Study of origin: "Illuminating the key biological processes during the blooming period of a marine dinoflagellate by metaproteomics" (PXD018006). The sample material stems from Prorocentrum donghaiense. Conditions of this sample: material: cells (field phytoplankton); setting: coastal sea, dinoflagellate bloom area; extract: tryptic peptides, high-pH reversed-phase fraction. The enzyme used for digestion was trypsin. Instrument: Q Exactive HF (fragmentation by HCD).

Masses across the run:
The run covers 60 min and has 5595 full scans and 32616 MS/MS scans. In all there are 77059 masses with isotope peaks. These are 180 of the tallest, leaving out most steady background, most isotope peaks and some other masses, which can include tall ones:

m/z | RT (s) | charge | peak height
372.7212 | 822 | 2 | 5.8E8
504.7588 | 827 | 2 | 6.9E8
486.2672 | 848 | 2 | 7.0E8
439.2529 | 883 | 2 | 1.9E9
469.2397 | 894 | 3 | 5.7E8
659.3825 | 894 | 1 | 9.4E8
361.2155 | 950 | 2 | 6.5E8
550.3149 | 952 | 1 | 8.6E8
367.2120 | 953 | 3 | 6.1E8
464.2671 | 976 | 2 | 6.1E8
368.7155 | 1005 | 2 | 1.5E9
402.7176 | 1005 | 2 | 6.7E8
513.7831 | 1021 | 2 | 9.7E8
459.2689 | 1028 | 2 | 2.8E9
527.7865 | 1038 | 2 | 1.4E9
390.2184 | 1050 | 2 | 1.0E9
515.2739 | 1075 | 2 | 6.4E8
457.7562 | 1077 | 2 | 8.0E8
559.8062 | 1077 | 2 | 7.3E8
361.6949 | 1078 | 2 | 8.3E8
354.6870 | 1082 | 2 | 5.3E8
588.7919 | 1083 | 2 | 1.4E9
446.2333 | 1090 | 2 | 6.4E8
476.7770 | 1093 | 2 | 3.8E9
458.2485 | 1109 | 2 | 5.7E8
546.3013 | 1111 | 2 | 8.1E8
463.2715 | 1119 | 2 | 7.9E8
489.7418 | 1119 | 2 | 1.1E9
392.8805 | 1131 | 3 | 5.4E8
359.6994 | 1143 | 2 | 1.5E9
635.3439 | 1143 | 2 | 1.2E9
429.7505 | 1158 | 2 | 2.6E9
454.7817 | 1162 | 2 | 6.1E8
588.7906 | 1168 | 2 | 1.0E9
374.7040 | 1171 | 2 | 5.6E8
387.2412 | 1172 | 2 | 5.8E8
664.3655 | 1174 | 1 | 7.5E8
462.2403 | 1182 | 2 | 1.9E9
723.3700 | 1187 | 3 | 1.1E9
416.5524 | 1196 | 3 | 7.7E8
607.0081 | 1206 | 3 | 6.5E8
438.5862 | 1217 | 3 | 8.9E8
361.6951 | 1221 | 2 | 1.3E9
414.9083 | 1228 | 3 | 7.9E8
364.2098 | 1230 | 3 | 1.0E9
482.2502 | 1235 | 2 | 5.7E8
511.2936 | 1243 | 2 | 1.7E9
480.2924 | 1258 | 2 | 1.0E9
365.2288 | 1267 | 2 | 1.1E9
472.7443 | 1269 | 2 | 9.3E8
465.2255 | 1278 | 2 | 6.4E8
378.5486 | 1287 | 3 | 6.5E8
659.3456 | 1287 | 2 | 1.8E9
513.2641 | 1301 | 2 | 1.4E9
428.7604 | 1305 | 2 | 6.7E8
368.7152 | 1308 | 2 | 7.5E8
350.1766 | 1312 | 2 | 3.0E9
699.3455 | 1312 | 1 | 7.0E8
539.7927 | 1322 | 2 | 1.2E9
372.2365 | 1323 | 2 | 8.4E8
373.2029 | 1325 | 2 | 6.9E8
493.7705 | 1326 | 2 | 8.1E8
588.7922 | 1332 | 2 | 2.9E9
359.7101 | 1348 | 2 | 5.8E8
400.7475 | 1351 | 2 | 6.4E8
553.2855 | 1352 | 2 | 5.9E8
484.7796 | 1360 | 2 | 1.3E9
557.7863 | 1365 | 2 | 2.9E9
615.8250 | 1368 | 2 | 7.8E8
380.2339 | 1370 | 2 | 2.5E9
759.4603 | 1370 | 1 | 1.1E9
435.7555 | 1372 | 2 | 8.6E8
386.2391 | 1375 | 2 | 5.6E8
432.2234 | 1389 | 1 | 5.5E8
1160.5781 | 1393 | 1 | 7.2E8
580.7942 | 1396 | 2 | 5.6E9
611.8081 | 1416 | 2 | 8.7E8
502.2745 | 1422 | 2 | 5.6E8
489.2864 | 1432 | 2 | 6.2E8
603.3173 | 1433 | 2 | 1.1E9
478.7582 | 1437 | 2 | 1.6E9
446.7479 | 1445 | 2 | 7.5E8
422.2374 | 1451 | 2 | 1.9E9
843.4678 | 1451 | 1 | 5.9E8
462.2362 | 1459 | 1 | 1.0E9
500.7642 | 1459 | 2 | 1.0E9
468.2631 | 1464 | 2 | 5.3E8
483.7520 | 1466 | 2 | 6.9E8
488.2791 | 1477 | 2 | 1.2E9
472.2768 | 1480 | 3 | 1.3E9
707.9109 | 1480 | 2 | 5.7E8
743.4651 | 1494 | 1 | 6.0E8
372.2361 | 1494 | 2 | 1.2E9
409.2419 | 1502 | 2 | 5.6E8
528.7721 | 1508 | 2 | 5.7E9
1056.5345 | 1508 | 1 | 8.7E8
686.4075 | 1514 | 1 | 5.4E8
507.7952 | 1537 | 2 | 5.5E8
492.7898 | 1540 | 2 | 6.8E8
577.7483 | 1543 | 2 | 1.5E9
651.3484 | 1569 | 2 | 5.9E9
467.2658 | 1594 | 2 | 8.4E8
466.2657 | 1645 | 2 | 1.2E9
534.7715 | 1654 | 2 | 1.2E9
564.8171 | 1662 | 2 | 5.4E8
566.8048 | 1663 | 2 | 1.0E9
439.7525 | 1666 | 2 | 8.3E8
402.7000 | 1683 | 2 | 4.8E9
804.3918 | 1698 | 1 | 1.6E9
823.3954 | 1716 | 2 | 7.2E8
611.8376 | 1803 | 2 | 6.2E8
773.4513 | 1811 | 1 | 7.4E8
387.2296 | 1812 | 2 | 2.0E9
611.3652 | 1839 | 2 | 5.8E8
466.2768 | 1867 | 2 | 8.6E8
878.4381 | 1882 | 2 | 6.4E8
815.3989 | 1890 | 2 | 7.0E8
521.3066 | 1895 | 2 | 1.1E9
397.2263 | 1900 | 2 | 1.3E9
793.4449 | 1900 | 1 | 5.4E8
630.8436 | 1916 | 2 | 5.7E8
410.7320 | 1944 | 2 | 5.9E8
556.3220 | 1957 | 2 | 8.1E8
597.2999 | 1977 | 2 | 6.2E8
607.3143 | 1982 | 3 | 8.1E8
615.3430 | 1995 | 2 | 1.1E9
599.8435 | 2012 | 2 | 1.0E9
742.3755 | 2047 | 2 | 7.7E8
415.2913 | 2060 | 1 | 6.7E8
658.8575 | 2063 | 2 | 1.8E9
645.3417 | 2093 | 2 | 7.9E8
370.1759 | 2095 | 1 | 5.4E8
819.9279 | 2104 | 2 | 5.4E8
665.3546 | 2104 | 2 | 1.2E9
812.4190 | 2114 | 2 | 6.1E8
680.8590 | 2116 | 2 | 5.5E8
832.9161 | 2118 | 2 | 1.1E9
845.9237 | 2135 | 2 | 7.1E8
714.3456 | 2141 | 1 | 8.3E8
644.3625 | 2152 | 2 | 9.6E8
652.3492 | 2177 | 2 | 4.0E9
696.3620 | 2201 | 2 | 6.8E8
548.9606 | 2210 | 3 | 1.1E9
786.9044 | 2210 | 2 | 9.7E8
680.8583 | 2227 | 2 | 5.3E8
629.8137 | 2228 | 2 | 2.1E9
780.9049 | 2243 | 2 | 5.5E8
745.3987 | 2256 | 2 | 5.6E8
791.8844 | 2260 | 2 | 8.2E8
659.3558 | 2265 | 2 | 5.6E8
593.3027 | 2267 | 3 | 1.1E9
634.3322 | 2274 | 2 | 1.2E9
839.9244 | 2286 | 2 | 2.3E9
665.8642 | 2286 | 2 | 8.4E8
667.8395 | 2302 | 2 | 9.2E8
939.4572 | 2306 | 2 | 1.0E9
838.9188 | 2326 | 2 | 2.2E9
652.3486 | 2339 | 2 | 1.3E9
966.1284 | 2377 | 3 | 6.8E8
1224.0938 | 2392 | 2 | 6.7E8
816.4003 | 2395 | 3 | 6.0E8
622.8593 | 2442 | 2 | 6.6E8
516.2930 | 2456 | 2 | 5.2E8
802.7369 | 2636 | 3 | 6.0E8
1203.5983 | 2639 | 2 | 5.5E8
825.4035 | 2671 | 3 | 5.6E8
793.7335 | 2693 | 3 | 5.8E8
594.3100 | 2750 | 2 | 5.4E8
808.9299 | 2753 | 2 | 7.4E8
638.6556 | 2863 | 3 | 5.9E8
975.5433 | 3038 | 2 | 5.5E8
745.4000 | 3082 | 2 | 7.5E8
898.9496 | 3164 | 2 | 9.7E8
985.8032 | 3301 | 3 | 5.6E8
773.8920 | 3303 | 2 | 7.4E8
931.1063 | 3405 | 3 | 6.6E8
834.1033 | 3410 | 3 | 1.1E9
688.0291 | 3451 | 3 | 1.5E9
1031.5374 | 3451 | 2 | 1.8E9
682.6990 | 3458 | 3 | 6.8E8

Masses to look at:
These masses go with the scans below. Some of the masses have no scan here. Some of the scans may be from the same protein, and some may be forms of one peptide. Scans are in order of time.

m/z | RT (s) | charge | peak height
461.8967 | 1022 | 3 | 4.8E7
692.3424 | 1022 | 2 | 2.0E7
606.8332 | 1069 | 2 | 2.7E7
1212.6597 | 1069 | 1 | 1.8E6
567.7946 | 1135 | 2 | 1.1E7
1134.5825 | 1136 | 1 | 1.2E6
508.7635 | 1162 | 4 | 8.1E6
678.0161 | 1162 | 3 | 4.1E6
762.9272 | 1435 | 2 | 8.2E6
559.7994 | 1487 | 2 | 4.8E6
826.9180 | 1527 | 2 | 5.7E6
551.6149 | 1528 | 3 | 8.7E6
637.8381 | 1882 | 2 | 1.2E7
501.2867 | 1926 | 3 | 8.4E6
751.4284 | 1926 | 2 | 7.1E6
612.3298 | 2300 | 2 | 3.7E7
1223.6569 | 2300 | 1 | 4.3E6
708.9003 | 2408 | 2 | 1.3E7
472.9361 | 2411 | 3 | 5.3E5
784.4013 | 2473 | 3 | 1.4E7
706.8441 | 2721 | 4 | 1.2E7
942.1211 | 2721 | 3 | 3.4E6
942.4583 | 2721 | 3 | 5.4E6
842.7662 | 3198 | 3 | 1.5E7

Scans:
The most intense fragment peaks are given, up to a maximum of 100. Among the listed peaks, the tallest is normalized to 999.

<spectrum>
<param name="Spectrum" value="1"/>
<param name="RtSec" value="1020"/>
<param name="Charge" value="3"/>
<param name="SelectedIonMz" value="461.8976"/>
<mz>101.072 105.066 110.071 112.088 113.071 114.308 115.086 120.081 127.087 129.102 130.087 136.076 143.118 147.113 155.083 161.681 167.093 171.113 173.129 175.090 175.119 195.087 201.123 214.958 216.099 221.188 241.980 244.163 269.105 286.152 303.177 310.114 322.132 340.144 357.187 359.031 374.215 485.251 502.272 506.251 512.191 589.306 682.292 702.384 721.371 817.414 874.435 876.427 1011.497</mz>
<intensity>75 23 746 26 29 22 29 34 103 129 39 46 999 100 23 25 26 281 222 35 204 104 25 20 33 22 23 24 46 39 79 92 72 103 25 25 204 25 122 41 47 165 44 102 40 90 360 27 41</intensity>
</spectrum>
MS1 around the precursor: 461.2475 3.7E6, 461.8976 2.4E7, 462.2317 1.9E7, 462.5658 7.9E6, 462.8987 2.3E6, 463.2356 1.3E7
Ion assignments:
101.072,imm. Q
110.071,imm. H
112.088,imm. R-NH3
143.118,a(2)
167.093,internal HG-CO
171.113,b(2)
173.129,internal LS-CO
175.119,y(1)
195.087,internal HG
201.123,internal LS
216.099,internal SQ
269.105,internal MH
286.152,y(2)-NH3
303.177,y(2)
310.114,internal HGN(+0.98)
340.144,internal AMH
357.187,y(3)-NH3
374.215,y(3)
502.272,y(4)
506.251,y(9)++
589.306,y(5)
682.292,b(7)
702.384,y(6)
817.414,y(7)
874.435,y(8)
1011.497,y(9)
Peptide call: AVAMHGN(+0.98)LSQAQR 0.99

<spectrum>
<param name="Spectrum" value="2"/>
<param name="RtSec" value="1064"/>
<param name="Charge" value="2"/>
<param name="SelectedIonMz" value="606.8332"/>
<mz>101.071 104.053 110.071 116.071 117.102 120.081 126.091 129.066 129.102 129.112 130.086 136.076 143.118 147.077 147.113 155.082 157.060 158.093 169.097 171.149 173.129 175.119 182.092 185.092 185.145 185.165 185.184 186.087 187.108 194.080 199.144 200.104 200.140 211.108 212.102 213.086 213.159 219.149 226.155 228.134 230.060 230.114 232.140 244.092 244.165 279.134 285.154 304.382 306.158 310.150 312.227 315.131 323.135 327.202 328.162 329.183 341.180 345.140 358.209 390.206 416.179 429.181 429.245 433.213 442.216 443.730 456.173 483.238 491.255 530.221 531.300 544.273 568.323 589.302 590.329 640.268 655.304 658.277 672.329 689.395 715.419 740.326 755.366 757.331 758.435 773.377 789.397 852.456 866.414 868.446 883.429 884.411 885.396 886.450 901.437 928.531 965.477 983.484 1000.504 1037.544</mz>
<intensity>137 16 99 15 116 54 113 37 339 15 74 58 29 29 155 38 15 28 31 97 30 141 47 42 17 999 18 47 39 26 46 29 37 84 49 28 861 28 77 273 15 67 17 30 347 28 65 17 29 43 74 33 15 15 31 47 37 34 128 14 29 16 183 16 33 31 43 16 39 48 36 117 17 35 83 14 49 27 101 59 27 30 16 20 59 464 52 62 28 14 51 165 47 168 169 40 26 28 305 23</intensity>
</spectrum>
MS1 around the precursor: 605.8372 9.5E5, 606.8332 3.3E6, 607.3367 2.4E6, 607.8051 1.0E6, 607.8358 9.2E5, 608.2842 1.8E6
Ion assignments:
101.071,imm. Q
129.102,y(1)-H2O
130.086,y(1)-NH3
147.113,y(1)
158.093,internal AN-CO
171.149,internal VV-CO
185.165,a(2)
186.087,internal AN
199.144,internal VV
200.140,internal VQ-CO
212.102,internal NP
213.159,b(2)
226.155,y(2)-H2O
228.134,internal VQ
230.114,internal QT
244.092,internal QD
244.165,y(2)
312.227,b(3)
315.131,internal QDA
327.202,internal VVQ
329.183,internal VQT
341.180,y(3)-NH3
345.140,internal TQD
358.209,y(3)
416.179,internal TQDA
429.245,y(4)
442.216,y(8)-H2O++
544.273,y(5)
655.304,y(6)-NH3
672.329,y(6)
755.366,y(7)-H2O
773.377,y(7)
883.429,y(8)-H2O
884.411,y(8)-NH3
901.437,y(8)
983.484,y(9)-NH3
1000.504,y(9)
Peptide call: LVVQTQDANPK 0.99

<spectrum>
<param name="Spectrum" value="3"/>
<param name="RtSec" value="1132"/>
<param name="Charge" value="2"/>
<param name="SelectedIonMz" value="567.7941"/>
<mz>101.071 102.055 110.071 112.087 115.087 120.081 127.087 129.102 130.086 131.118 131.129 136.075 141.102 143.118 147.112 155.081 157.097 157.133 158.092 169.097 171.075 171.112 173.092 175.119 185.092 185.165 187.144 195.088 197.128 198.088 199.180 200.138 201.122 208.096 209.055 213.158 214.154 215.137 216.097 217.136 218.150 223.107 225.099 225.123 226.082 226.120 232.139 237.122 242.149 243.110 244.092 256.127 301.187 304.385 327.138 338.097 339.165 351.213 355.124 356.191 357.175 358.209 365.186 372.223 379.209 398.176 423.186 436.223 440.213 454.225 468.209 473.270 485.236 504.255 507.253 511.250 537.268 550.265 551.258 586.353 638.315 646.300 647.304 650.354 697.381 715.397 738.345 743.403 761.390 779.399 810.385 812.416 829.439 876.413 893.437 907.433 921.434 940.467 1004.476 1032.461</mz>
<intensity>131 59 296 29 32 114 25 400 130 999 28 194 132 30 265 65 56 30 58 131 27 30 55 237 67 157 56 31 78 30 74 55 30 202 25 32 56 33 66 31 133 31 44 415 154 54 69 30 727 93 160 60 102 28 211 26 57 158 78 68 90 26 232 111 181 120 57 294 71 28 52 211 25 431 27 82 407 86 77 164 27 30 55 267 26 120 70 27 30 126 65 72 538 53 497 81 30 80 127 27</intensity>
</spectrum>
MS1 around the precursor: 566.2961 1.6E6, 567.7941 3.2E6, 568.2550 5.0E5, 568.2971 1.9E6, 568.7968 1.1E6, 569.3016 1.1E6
Ion assignments:
101.071,imm. Q
102.055,imm. E
129.102,y(1)-H2O
130.086,y(1)-NH3
147.112,y(1)
200.138,y(2)-H2O
201.122,y(2)-NH3
214.154,a(2)
218.150,y(2)
225.123,b(2)-NH3
242.149,b(2)
301.187,y(3)-CH4SO
339.165,b(3)-NH3
356.191,b(3)
357.175,internal NEL
365.186,y(3)
372.223,y(4)-CH4SO
436.223,y(4)
468.209,b(4)-NH3
473.270,y(5)-CH4SO
485.236,b(4)
511.250,y(9)++
537.268,y(5)
586.353,y(6)-CH4SO
650.354,y(6)
715.397,y(7)-CH4SO
761.390,y(7)-H2O
779.399,y(7)
829.439,y(8)-CH4SO
876.413,y(8)-NH3
893.437,y(8)
1004.476,y(9)-NH3
Peptide call: LQNELTAM(+15.99)AK 0.99

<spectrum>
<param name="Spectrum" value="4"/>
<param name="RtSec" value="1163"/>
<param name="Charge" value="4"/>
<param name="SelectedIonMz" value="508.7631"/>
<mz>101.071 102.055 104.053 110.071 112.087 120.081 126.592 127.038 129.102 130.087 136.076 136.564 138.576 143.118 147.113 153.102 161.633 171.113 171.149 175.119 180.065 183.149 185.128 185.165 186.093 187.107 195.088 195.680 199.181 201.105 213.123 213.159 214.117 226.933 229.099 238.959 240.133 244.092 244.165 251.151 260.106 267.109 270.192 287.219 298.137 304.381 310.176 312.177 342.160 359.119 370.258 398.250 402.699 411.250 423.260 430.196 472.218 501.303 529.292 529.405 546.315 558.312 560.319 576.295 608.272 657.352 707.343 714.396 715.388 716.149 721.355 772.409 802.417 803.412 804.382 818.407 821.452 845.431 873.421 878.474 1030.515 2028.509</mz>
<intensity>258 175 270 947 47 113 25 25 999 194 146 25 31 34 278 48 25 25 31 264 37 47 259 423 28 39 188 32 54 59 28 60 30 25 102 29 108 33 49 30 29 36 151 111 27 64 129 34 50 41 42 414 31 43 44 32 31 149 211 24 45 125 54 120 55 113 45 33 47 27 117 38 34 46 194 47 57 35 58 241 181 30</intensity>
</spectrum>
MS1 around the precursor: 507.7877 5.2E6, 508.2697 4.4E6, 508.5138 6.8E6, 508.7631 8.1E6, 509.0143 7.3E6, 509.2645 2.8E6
Ion assignments:
101.071,imm. Q
102.055,imm. E
104.053,imm. M
110.071,imm. H
112.087,imm. R-NH3
126.592,b(2)-H2O++
129.102,y(1)-H2O
130.087,y(1)-NH3
136.076,imm. Y
147.113,y(1)
270.192,b(2)
310.176,y(2)
370.258,a(3)
398.250,b(3)
423.260,y(3)
529.292,b(4)
560.319,y(4)
657.352,b(5)
721.355,internal P(+15.99)VEEHL
818.407,y(6)
845.431,a(7)
873.421,b(7)
1030.515,y(8)
Peptide call: RLQMQSEKP(+15.99)VEEHLYK selected as M+1 0.90

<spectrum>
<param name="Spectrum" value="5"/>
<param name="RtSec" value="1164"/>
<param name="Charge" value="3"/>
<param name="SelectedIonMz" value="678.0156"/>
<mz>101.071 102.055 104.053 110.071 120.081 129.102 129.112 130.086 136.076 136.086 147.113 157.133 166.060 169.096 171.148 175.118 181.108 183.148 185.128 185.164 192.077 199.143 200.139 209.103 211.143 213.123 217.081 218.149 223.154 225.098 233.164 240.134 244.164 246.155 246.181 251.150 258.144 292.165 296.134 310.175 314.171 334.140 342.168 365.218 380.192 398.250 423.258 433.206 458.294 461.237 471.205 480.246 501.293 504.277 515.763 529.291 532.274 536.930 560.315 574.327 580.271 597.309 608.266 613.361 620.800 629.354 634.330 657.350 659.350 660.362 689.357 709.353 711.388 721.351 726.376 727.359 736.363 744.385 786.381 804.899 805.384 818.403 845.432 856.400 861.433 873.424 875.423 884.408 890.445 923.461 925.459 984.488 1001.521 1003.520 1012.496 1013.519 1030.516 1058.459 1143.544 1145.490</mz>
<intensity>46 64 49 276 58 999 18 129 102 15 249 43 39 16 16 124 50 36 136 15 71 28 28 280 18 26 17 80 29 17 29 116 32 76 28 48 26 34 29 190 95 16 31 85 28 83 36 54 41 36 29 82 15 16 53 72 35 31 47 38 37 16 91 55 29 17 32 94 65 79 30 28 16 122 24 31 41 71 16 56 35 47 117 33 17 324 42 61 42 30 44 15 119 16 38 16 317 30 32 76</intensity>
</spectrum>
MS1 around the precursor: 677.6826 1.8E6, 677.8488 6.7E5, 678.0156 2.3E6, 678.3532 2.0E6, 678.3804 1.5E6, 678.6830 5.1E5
Ion assignments:
101.071,imm. Q
102.055,imm. E
104.053,imm. M
110.071,imm. H
129.102,y(1)-H2O
129.112,a(1)
130.086,y(1)-NH3
136.076,imm. Y
147.113,y(1)
292.165,y(2)-H2O
310.175,y(2)
342.168,internal P(+15.99)VE
380.192,internal EHL
398.250,b(3)
423.258,y(3)
471.205,internal P(+15.99)VEE
501.293,a(4)
515.763,y(8)++
529.291,b(4)
560.315,y(4)
608.266,internal P(+15.99)VEEH
629.354,a(5)
657.350,b(5)
689.357,y(5)
721.351,internal P(+15.99)VEEHL
726.376,b(6)-H2O
727.359,b(6)-NH3
736.363,b(12)++
744.385,b(6)
804.899,b(13)++
818.403,y(6)
845.432,a(7)
856.400,b(7)-NH3
861.433,b(14)++
873.424,b(7)
984.488,b(8)-NH3
1001.521,b(8)
1030.516,y(8)
Peptide call: RLQMQSEKP(+15.99)VEEHLYK selected as M+1 0.90

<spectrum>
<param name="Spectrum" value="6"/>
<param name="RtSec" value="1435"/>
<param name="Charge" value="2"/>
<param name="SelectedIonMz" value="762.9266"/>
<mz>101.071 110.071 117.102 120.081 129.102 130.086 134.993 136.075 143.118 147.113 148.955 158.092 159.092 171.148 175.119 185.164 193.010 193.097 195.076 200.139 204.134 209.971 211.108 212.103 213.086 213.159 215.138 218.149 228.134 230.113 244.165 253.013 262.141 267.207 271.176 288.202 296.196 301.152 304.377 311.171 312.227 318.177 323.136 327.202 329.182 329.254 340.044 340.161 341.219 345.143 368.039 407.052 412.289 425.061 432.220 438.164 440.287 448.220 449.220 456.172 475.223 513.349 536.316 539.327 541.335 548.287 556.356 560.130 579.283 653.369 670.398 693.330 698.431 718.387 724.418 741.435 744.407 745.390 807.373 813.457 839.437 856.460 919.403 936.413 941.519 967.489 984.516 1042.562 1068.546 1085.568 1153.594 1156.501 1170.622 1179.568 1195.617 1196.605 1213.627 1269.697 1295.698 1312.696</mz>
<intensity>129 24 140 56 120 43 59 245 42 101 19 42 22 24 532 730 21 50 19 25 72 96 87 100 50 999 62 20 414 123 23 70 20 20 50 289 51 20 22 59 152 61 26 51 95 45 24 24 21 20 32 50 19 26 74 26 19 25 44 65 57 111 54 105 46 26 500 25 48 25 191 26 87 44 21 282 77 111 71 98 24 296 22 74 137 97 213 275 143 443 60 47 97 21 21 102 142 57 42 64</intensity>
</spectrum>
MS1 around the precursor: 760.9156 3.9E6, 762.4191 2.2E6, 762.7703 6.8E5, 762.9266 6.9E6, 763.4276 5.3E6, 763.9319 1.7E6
Against scan 2, the neutral mass is about 312.19 Da heavier. The peaks in common include that scan's b(2) and b(3). Shifted by that mass: that scan's y(2) to 556.356 (y(4) here), y(3) to 670.398 (y(5) here), y(4) to 741.435 (y(6) here), y(5) to 856.460 (y(7) here), y(6) to 984.516 (y(8) here).
Ion assignments:
101.071,imm. Q
158.092,y(1)-NH3
175.119,y(1)
185.164,a(2)
200.139,internal VQ-CO
212.103,internal NP
213.159,b(2)
228.134,internal VQ
230.113,internal QT
271.176,y(2)-NH3
288.202,y(2)
311.171,internal VQT-H2O
312.227,b(3)
327.202,internal VVQ
329.182,internal VQT
412.289,a(4)
440.287,b(4)
539.327,y(4)-NH3
541.335,b(5)
556.356,y(4)
653.369,y(5)-NH3
670.398,y(5)
741.435,y(6)
839.437,y(7)-NH3
856.460,y(7)
967.489,y(8)-NH3
984.516,y(8)
1068.546,y(9)-NH3
1085.568,y(9)
1195.617,y(10)-H2O
1196.605,y(10)-NH3
1213.627,y(10)
1312.696,y(11)
Peptide call: LVVQTQDANPK(+43.01)IR 0.90

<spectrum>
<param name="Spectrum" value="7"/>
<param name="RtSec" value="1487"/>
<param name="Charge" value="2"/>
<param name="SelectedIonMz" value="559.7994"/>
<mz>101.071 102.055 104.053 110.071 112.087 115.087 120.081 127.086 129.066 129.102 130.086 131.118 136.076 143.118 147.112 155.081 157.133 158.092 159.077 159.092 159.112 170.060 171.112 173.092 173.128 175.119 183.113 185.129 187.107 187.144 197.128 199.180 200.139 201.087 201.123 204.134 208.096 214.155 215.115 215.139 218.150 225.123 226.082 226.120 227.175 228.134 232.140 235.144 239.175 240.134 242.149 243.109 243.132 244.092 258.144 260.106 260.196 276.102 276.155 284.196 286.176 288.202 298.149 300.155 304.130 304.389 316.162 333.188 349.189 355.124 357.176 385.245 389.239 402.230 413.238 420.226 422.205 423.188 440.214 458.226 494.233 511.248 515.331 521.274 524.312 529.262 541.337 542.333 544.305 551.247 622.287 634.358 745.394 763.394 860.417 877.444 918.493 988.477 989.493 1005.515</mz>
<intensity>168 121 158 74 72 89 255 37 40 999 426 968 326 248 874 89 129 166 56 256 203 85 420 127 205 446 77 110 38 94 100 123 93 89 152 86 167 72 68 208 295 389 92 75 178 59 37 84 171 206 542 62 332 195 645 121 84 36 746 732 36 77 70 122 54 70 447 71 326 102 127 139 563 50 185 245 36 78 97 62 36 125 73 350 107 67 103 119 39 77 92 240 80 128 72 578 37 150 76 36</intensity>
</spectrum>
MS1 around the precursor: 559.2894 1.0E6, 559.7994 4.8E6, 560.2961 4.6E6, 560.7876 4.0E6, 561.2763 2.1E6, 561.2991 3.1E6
Relative to scan 3, this peptide measures about 15.99 Da lighter. Shared peaks include scan 3's b(2), y(1) and y(2). Shifted by that mass: scan 3's y(3) to 349.189, y(4) to 420.226, y(5) to 521.274, y(6) to 634.358, y(7) to 763.394.
Ion assignments:
101.071,imm. Q
102.055,imm. E
104.053,imm. M
129.102,y(1)-H2O
130.086,y(1)-NH3
147.112,y(1)
200.139,y(2)-H2O
201.123,y(2)-NH3
214.155,a(2)
218.150,y(2)
225.123,b(2)-NH3
242.149,b(2)
286.176,internal LTA
304.130,internal TAM
349.189,y(3)
357.176,internal NEL
420.226,y(4)
458.226,internal NELT
521.274,y(5)
634.358,y(6)
745.394,y(7)-H2O
763.394,y(7)
860.417,y(8)-NH3
877.444,y(8)
988.477,y(9)-NH3
Peptide call: LQNELTAMAK 0.99

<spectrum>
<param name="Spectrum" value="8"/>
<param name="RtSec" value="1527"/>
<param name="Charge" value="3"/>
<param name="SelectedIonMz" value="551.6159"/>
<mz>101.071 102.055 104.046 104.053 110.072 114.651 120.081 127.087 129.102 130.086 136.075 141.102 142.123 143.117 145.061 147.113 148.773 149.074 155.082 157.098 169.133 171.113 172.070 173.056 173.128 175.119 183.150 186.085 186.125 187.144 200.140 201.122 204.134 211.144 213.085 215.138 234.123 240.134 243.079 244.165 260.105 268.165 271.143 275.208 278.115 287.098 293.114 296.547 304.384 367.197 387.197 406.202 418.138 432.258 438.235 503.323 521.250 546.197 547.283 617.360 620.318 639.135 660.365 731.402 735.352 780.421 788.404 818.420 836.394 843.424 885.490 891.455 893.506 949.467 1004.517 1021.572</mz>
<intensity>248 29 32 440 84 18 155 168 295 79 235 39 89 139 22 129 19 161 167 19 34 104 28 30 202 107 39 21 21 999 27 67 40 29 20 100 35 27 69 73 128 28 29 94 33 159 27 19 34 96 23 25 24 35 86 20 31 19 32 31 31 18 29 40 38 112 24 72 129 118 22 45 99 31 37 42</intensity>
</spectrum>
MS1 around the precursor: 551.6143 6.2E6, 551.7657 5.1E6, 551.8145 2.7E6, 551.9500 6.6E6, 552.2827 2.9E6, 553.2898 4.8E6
Ion assignments:
101.071,imm. Q
102.055,imm. E
104.053,imm. M
129.102,y(1)-H2O
130.086,y(1)-NH3
136.075,imm. Y
147.113,y(1)
187.144,a(2)
215.138,b(2)
275.208,y(2)
287.098,internal DGN
418.138,internal DGNM
503.323,y(4)
617.360,y(5)
780.421,y(6)
893.506,y(7)
1021.572,y(8)
Peptide call: TIDGNMQLYNVEKK 0.99

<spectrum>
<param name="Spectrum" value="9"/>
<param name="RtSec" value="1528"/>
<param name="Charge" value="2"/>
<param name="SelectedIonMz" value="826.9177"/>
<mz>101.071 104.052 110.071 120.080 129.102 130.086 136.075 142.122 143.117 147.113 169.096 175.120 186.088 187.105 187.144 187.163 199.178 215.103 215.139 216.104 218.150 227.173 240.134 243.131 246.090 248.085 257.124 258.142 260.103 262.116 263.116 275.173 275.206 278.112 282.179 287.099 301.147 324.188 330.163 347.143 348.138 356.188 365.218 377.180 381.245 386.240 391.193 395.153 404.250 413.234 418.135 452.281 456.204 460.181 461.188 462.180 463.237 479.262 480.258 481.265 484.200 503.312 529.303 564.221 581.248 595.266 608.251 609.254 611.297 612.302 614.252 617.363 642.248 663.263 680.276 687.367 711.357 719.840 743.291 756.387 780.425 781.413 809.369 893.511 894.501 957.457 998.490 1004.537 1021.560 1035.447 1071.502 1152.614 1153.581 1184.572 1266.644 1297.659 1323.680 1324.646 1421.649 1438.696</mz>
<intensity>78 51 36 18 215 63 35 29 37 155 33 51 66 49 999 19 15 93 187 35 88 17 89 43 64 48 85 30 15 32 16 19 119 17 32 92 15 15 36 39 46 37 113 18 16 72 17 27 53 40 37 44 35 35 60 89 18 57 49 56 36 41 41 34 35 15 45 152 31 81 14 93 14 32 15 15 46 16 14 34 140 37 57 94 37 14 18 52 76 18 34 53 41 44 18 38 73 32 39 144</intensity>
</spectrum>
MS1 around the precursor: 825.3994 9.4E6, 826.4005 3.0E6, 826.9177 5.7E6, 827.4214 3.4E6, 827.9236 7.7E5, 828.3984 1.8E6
Same neutral mass as scan 8, at another charge and at about the same time. The peaks in common include that scan's b(2), y(1), y(2), y(4), y(5), y(6), y(7) and y(8).
Ion assignments:
101.071,imm. Q
104.052,imm. M
129.102,y(1)-H2O
130.086,y(1)-NH3
136.075,imm. Y
147.113,y(1)
187.144,a(2)
215.139,b(2)
240.134,internal EK-H2O
246.090,internal NM
258.142,internal EK
275.206,y(2)
278.112,internal YN
287.099,internal DGN
330.163,b(3)
377.180,internal YNV
386.240,y(3)-H2O
404.250,y(3)
418.135,internal DGNM
484.200,b(5)-NH3
503.312,y(4)
614.252,b(6)-H2O
617.363,y(5)
719.840,y(12)++
743.291,b(7)-NH3
780.425,y(6)
893.511,y(7)
1004.537,y(8)-NH3
1021.560,y(8)
1152.614,y(9)
1266.644,y(10)
1323.680,y(11)
1421.649,y(12)-NH3
1438.696,y(12)
Peptide call: TIDGNMQLYNVEKK 0.99

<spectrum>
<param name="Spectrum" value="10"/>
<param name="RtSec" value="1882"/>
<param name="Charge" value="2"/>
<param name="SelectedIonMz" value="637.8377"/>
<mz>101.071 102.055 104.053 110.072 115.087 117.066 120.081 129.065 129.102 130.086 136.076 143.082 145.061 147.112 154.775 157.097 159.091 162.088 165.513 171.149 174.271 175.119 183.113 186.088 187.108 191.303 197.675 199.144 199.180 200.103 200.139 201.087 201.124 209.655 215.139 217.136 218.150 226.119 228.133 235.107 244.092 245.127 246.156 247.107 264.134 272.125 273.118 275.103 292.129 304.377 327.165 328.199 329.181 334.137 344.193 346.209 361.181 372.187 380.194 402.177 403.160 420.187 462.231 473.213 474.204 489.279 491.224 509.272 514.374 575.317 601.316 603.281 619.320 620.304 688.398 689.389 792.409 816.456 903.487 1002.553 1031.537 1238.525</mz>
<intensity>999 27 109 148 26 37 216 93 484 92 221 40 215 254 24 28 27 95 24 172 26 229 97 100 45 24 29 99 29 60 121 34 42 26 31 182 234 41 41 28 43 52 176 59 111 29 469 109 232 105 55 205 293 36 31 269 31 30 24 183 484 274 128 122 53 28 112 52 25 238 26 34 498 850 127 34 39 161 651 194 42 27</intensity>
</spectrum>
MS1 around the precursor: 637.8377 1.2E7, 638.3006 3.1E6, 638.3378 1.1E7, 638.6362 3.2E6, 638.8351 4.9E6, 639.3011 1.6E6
Ion assignments:
101.071,imm. Q
102.055,imm. E
117.066,a(2)
145.061,b(2)
175.119,y(1)
245.127,a(3)
246.156,y(2)
273.118,b(3)
329.181,internal SQL
344.193,a(4)
372.187,b(4)
462.231,y(4)
575.317,y(5)
688.398,y(6)
816.456,y(7)
903.487,y(8)
1002.553,y(9)
Peptide call: SGQVSQLLSEAR 0.99

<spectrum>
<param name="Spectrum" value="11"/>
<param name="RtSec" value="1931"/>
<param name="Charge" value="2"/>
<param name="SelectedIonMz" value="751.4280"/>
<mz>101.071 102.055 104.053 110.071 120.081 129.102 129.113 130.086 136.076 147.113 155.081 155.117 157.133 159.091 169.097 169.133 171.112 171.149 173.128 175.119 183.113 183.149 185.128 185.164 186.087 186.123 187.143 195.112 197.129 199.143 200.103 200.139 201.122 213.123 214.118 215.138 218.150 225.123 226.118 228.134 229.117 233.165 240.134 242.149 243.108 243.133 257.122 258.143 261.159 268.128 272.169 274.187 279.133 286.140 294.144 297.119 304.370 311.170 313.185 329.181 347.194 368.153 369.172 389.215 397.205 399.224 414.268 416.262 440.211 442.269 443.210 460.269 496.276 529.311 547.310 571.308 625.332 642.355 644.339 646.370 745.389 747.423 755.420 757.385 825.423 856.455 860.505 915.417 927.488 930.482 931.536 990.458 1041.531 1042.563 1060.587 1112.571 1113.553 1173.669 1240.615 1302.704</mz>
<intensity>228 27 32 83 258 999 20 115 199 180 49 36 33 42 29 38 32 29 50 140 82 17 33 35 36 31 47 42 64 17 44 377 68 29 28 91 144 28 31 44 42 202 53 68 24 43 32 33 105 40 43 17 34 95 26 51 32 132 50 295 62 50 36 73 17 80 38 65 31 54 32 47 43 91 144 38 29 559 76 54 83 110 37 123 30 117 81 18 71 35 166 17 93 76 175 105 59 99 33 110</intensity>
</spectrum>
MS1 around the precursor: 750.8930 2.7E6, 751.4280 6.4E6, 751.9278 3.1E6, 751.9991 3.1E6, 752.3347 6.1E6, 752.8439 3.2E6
Ion assignments:
102.055,imm. E
129.102,y(1)-H2O
130.086,y(1)-NH3
147.113,y(1)
183.113,b(2)-NH3
200.139,b(2)
201.122,y(2)-NH3
218.150,y(2)
311.170,b(3)-H2O
329.181,b(3)
347.194,y(3)
414.268,a(4)
442.269,b(4)
460.269,y(4)
547.310,y(5)
825.423,b(8)-NH3
1042.563,b(10)
1060.587,y(10)
1173.669,y(11)
1302.704,y(12)
Peptide call: AKEIDALTLSIEAK 0.99

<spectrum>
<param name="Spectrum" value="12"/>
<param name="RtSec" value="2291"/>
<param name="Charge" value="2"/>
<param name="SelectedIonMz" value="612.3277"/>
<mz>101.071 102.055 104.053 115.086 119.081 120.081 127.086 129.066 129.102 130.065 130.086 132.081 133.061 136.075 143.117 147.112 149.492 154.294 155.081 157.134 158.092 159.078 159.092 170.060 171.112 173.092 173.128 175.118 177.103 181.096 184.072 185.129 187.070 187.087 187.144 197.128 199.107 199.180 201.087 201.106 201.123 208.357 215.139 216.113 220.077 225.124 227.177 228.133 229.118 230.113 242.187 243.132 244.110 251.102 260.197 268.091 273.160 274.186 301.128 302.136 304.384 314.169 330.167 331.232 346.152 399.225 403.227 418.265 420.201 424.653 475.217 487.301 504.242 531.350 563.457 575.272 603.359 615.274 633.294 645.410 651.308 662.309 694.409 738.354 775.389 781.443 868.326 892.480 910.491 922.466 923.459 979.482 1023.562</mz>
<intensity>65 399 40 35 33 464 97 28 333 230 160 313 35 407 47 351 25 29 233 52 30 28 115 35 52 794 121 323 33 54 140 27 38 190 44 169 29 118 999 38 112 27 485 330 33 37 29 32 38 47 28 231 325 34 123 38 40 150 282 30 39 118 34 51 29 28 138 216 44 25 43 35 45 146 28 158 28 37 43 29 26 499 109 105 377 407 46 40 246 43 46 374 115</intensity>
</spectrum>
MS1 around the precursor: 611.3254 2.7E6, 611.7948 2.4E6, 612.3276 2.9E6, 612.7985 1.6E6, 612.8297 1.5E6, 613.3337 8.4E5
Ion assignments:
102.055,imm. E
129.102,y(1)-H2O
130.086,y(1)-NH3
136.075,imm. Y
147.112,y(1)
173.092,a(2)
201.087,b(2)
242.187,y(2)-H2O
260.197,y(2)
314.169,b(3)
330.167,internal LES
331.232,y(3)
418.265,y(4)
531.350,y(5)
694.409,y(6)
781.443,y(7)
892.480,y(8)-H2O
910.491,y(8)
1023.562,y(9)
Peptide call: AELESYISAIK 0.99

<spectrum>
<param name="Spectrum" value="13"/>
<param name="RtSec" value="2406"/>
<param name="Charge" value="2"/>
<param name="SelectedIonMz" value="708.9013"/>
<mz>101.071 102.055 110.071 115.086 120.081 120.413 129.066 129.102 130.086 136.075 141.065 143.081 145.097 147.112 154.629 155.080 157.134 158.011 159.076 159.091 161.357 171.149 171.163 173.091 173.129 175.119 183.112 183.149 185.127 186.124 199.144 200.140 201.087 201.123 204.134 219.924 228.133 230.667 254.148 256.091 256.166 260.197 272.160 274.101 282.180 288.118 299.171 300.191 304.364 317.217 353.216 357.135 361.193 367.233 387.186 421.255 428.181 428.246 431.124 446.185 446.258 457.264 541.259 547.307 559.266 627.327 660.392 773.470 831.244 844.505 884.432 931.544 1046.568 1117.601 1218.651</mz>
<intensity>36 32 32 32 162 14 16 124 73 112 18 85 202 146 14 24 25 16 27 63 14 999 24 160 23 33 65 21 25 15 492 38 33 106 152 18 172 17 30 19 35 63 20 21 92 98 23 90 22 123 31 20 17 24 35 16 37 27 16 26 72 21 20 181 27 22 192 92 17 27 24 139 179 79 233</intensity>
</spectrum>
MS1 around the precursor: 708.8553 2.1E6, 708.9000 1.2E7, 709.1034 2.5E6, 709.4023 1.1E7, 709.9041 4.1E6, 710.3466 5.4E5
Ion assignments:
102.055,imm. E
129.102,y(1)-H2O
130.086,y(1)-NH3
141.065,internal SA-H2O
145.097,internal TA-CO
147.112,y(1)
155.080,internal TA-H2O
157.134,internal AI-CO
159.076,internal SA
171.149,a(2)
173.091,internal TA
173.129,internal VT-CO
183.112,internal VT-H2O
185.127,internal AI
186.124,y(2)-H2O
199.144,b(2)
201.123,internal VT
204.134,y(2)
254.148,internal VTA-H2O
256.091,internal ADS-H2O
272.160,internal VTA
274.101,internal ADS
282.180,b(3)-H2O
288.118,internal TAD
300.191,b(3)
317.217,y(3)
353.216,b(4)-H2O
387.186,internal VTAD
428.246,y(4)-H2O
446.258,y(4)
457.264,y(9)-H2O++
547.307,y(5)
660.392,y(6)
773.470,y(7)
844.505,y(8)
931.544,y(9)
1046.568,y(10)
1117.601,y(11)
1218.651,y(12)
Peptide call: VVTADSAILTELGK 0.99

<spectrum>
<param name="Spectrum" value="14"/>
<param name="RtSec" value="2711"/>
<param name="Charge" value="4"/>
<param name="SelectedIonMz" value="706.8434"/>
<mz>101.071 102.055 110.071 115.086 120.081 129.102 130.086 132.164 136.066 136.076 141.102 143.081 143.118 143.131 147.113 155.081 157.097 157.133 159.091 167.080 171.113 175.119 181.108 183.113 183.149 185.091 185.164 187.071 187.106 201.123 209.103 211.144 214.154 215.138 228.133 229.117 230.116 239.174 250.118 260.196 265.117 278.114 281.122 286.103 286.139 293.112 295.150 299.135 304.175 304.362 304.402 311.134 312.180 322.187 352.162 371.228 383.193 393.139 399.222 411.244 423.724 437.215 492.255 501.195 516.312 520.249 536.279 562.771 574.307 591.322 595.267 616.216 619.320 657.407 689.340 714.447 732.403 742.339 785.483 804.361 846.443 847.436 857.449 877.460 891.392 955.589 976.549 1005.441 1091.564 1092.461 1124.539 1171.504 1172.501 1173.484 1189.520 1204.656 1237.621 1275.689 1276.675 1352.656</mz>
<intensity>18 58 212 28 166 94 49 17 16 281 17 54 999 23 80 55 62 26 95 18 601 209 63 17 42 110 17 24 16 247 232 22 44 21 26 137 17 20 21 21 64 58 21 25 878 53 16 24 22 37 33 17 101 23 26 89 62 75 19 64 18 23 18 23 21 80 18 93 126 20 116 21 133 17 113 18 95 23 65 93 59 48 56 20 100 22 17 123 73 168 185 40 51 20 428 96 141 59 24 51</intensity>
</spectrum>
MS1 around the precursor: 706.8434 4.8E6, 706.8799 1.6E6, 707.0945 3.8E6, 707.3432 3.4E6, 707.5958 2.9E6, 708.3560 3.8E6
Ion assignments:
110.071,imm. H
136.076,imm. Y
143.118,a(2)
155.081,internal PG
157.097,internal PS-CO
167.080,internal PS-H2O
171.113,b(2)
175.119,y(1)
183.149,internal LP-CO
185.091,internal PS
201.123,internal LD-CO
211.144,internal LP
228.133,internal IN
229.117,internal LD
250.118,internal NY-CO
278.114,internal NY
281.122,internal PSN-H2O
286.139,b(3)
295.150,y(2)-NH3
299.135,internal PSN
312.180,y(2)
352.162,internal DHV
371.228,a(4)
383.193,internal DLPG
393.139,internal NYD
399.222,b(4)
411.244,y(3)
501.195,internal PSNSD
520.249,internal PGIDH
574.307,y(4)
595.267,y(10)++
616.216,internal PSNSDD
619.320,internal PGIDHV
689.340,y(5)
804.361,y(6)
891.392,y(7)
1005.441,y(8)
1092.461,y(9)
1171.504,y(10)-H2O
1172.501,y(10)-NH3
1189.520,y(10)
Peptide call: GLDLPGIDHVINYDLPSNSDDYVHR 0.99

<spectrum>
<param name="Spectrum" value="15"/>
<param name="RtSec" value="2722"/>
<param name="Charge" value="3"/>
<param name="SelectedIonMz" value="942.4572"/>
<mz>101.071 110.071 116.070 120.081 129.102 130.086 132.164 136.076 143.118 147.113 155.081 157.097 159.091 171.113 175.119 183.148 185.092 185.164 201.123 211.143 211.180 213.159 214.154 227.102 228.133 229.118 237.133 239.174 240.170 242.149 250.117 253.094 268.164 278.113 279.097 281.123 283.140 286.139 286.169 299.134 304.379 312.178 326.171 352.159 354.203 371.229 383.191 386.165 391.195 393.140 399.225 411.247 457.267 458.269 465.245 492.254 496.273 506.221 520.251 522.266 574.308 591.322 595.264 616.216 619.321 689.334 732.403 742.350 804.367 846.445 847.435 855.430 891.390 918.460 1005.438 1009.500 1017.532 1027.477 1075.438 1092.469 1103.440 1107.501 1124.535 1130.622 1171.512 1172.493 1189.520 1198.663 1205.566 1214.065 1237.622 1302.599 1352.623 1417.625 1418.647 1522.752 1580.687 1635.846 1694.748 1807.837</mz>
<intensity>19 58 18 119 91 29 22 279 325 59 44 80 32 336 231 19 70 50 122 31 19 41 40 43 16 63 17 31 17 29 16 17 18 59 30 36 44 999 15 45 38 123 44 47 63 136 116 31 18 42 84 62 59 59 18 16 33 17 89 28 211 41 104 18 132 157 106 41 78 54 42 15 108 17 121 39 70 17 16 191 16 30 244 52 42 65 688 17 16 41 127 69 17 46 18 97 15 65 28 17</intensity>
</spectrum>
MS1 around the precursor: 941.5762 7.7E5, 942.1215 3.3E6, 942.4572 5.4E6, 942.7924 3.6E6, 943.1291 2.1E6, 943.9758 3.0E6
Ion assignments:
110.071,imm. H
136.076,imm. Y
143.118,a(2)
155.081,internal PG
157.097,internal PS-CO
171.113,b(2)
175.119,y(1)
183.148,internal LP-CO
185.092,internal PS
185.164,internal VI-CO
201.123,internal LD-CO
211.143,internal LP
213.159,internal VI
228.133,internal IN
229.118,internal LD
237.133,internal HV
250.117,internal NY-CO
253.094,internal DH
268.164,internal LPG
278.113,internal NY
279.097,internal YD
281.123,internal PSN-H2O
286.139,b(3)
299.134,internal PSN
312.178,y(2)
326.171,internal DLP
352.159,internal DHV
371.229,a(4)
383.191,internal DLPG
386.165,internal PSNS
391.195,internal INY
393.140,internal NYD
399.225,b(4)
411.247,y(3)
465.245,internal IDHV
496.273,b(5)
506.221,internal INYD
520.251,internal PGIDH
574.308,y(4)
595.264,y(10)++
616.216,internal PSNSDD
619.321,internal PGIDHV
689.334,y(5)
804.367,y(6)
891.390,y(7)
918.460,b(9)
1005.438,y(8)
1017.532,b(10)
1075.438,y(9)-NH3
1092.469,y(9)
1130.622,b(11)
1171.512,y(10)-H2O
1172.493,y(10)-NH3
1189.520,y(10)
1302.599,y(11)
1417.625,y(12)
1522.752,b(14)
1580.687,y(13)
1635.846,b(15)
1694.748,y(14)
1807.837,y(15)
Peptide call: GLDLPGIDHVINYDLPSNSDDYVHR selected as M+1 0.99

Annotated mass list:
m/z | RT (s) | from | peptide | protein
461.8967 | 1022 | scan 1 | AVAMHGN(+0.98)LSQAQR | Helicase C-terminal domain-containing protein (A0ABN9QNM0)
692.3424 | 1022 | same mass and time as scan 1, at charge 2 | AVAMHGN(+0.98)LSQAQR | Helicase C-terminal domain-containing protein (A0ABN9QNM0)
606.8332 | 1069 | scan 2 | LVVQTQDANPK | ADP/ATP translocase (A0ABN9QYF4)
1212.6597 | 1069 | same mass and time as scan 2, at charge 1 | LVVQTQDANPK | ADP/ATP translocase (A0ABN9QYF4)
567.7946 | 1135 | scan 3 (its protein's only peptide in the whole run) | LQNELTAM(+15.99)AK | Uncharacterized protein (A0ABN9UC49) (rests on one peptide)
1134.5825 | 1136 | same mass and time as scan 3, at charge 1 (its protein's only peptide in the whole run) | LQNELTAM(+15.99)AK | Uncharacterized protein (A0ABN9UC49) (rests on one peptide)
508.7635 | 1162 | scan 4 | RLQMQSEKP(+15.99)VEEHLYK selected as M+1 | ADP/ATP translocase (A0ABN9QYF4)
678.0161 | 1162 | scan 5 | RLQMQSEKP(+15.99)VEEHLYK selected as M+1 | ADP/ATP translocase (A0ABN9QYF4)
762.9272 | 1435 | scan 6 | LVVQTQDANPK(+43.01)IR | ADP/ATP translocase (A0ABN9QYF4)
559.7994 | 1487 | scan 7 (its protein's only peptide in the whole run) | LQNELTAMAK | Uncharacterized protein (A0ABN9UC49) (rests on one peptide)
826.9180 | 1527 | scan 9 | TIDGNMQLYNVEKK | Clathrin heavy chain (A0ABN9RQ16)
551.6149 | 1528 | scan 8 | TIDGNMQLYNVEKK | Clathrin heavy chain (A0ABN9RQ16)
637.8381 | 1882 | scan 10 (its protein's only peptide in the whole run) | SGQVSQLLSEAR | Uncharacterized protein (A0ABN9W7Z2) (rests on one peptide)
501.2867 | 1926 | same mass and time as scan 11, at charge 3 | AKEIDALTLSIEAK | Uncharacterized protein (A0ABN9W8Z2)
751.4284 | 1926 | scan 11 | AKEIDALTLSIEAK | Uncharacterized protein (A0ABN9W8Z2)
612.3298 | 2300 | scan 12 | AELESYISAIK | Uncharacterized protein (A0ABN9W8Z2)
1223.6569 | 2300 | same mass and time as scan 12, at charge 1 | AELESYISAIK | Uncharacterized protein (A0ABN9W8Z2)
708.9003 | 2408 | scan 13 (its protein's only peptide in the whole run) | VVTADSAILTELGK | Uncharacterized protein (A0ABN9PVG4) (rests on one peptide)
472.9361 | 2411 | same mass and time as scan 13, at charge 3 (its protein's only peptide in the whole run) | VVTADSAILTELGK | Uncharacterized protein (A0ABN9PVG4) (rests on one peptide)
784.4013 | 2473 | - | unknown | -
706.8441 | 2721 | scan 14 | GLDLPGIDHVINYDLPSNSDDYVHR | Helicase C-terminal domain-containing protein (A0ABN9QNM0)
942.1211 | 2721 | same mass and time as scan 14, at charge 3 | GLDLPGIDHVINYDLPSNSDDYVHR | Helicase C-terminal domain-containing protein (A0ABN9QNM0)
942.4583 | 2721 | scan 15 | GLDLPGIDHVINYDLPSNSDDYVHR selected as M+1 | Helicase C-terminal domain-containing protein (A0ABN9QNM0)
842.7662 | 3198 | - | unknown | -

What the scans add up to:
- Scans 1, 14 and 15: 2 peptides of Helicase C-terminal domain-containing protein (PCOR1329_LOCUS13527, A0ABN9QNM0, Prorocentrum cordatum). These scans cover residues 127-139 and 163-187 of its 350 residues.
- Scans 2, 4, 5 and 6: 3 peptides of ADP/ATP translocase (PCOR1329_LOCUS15689, A0ABN9QYF4, Prorocentrum cordatum). These scans cover residues 75-87 and 281-296 of its 345 residues.
- Scans 11 and 12: 2 peptides of Uncharacterized protein (PCOR1329_LOCUS64218, A0ABN9W8Z2, Prorocentrum cordatum). These scans cover residues 138-148 and 246-259 of its 675 residues.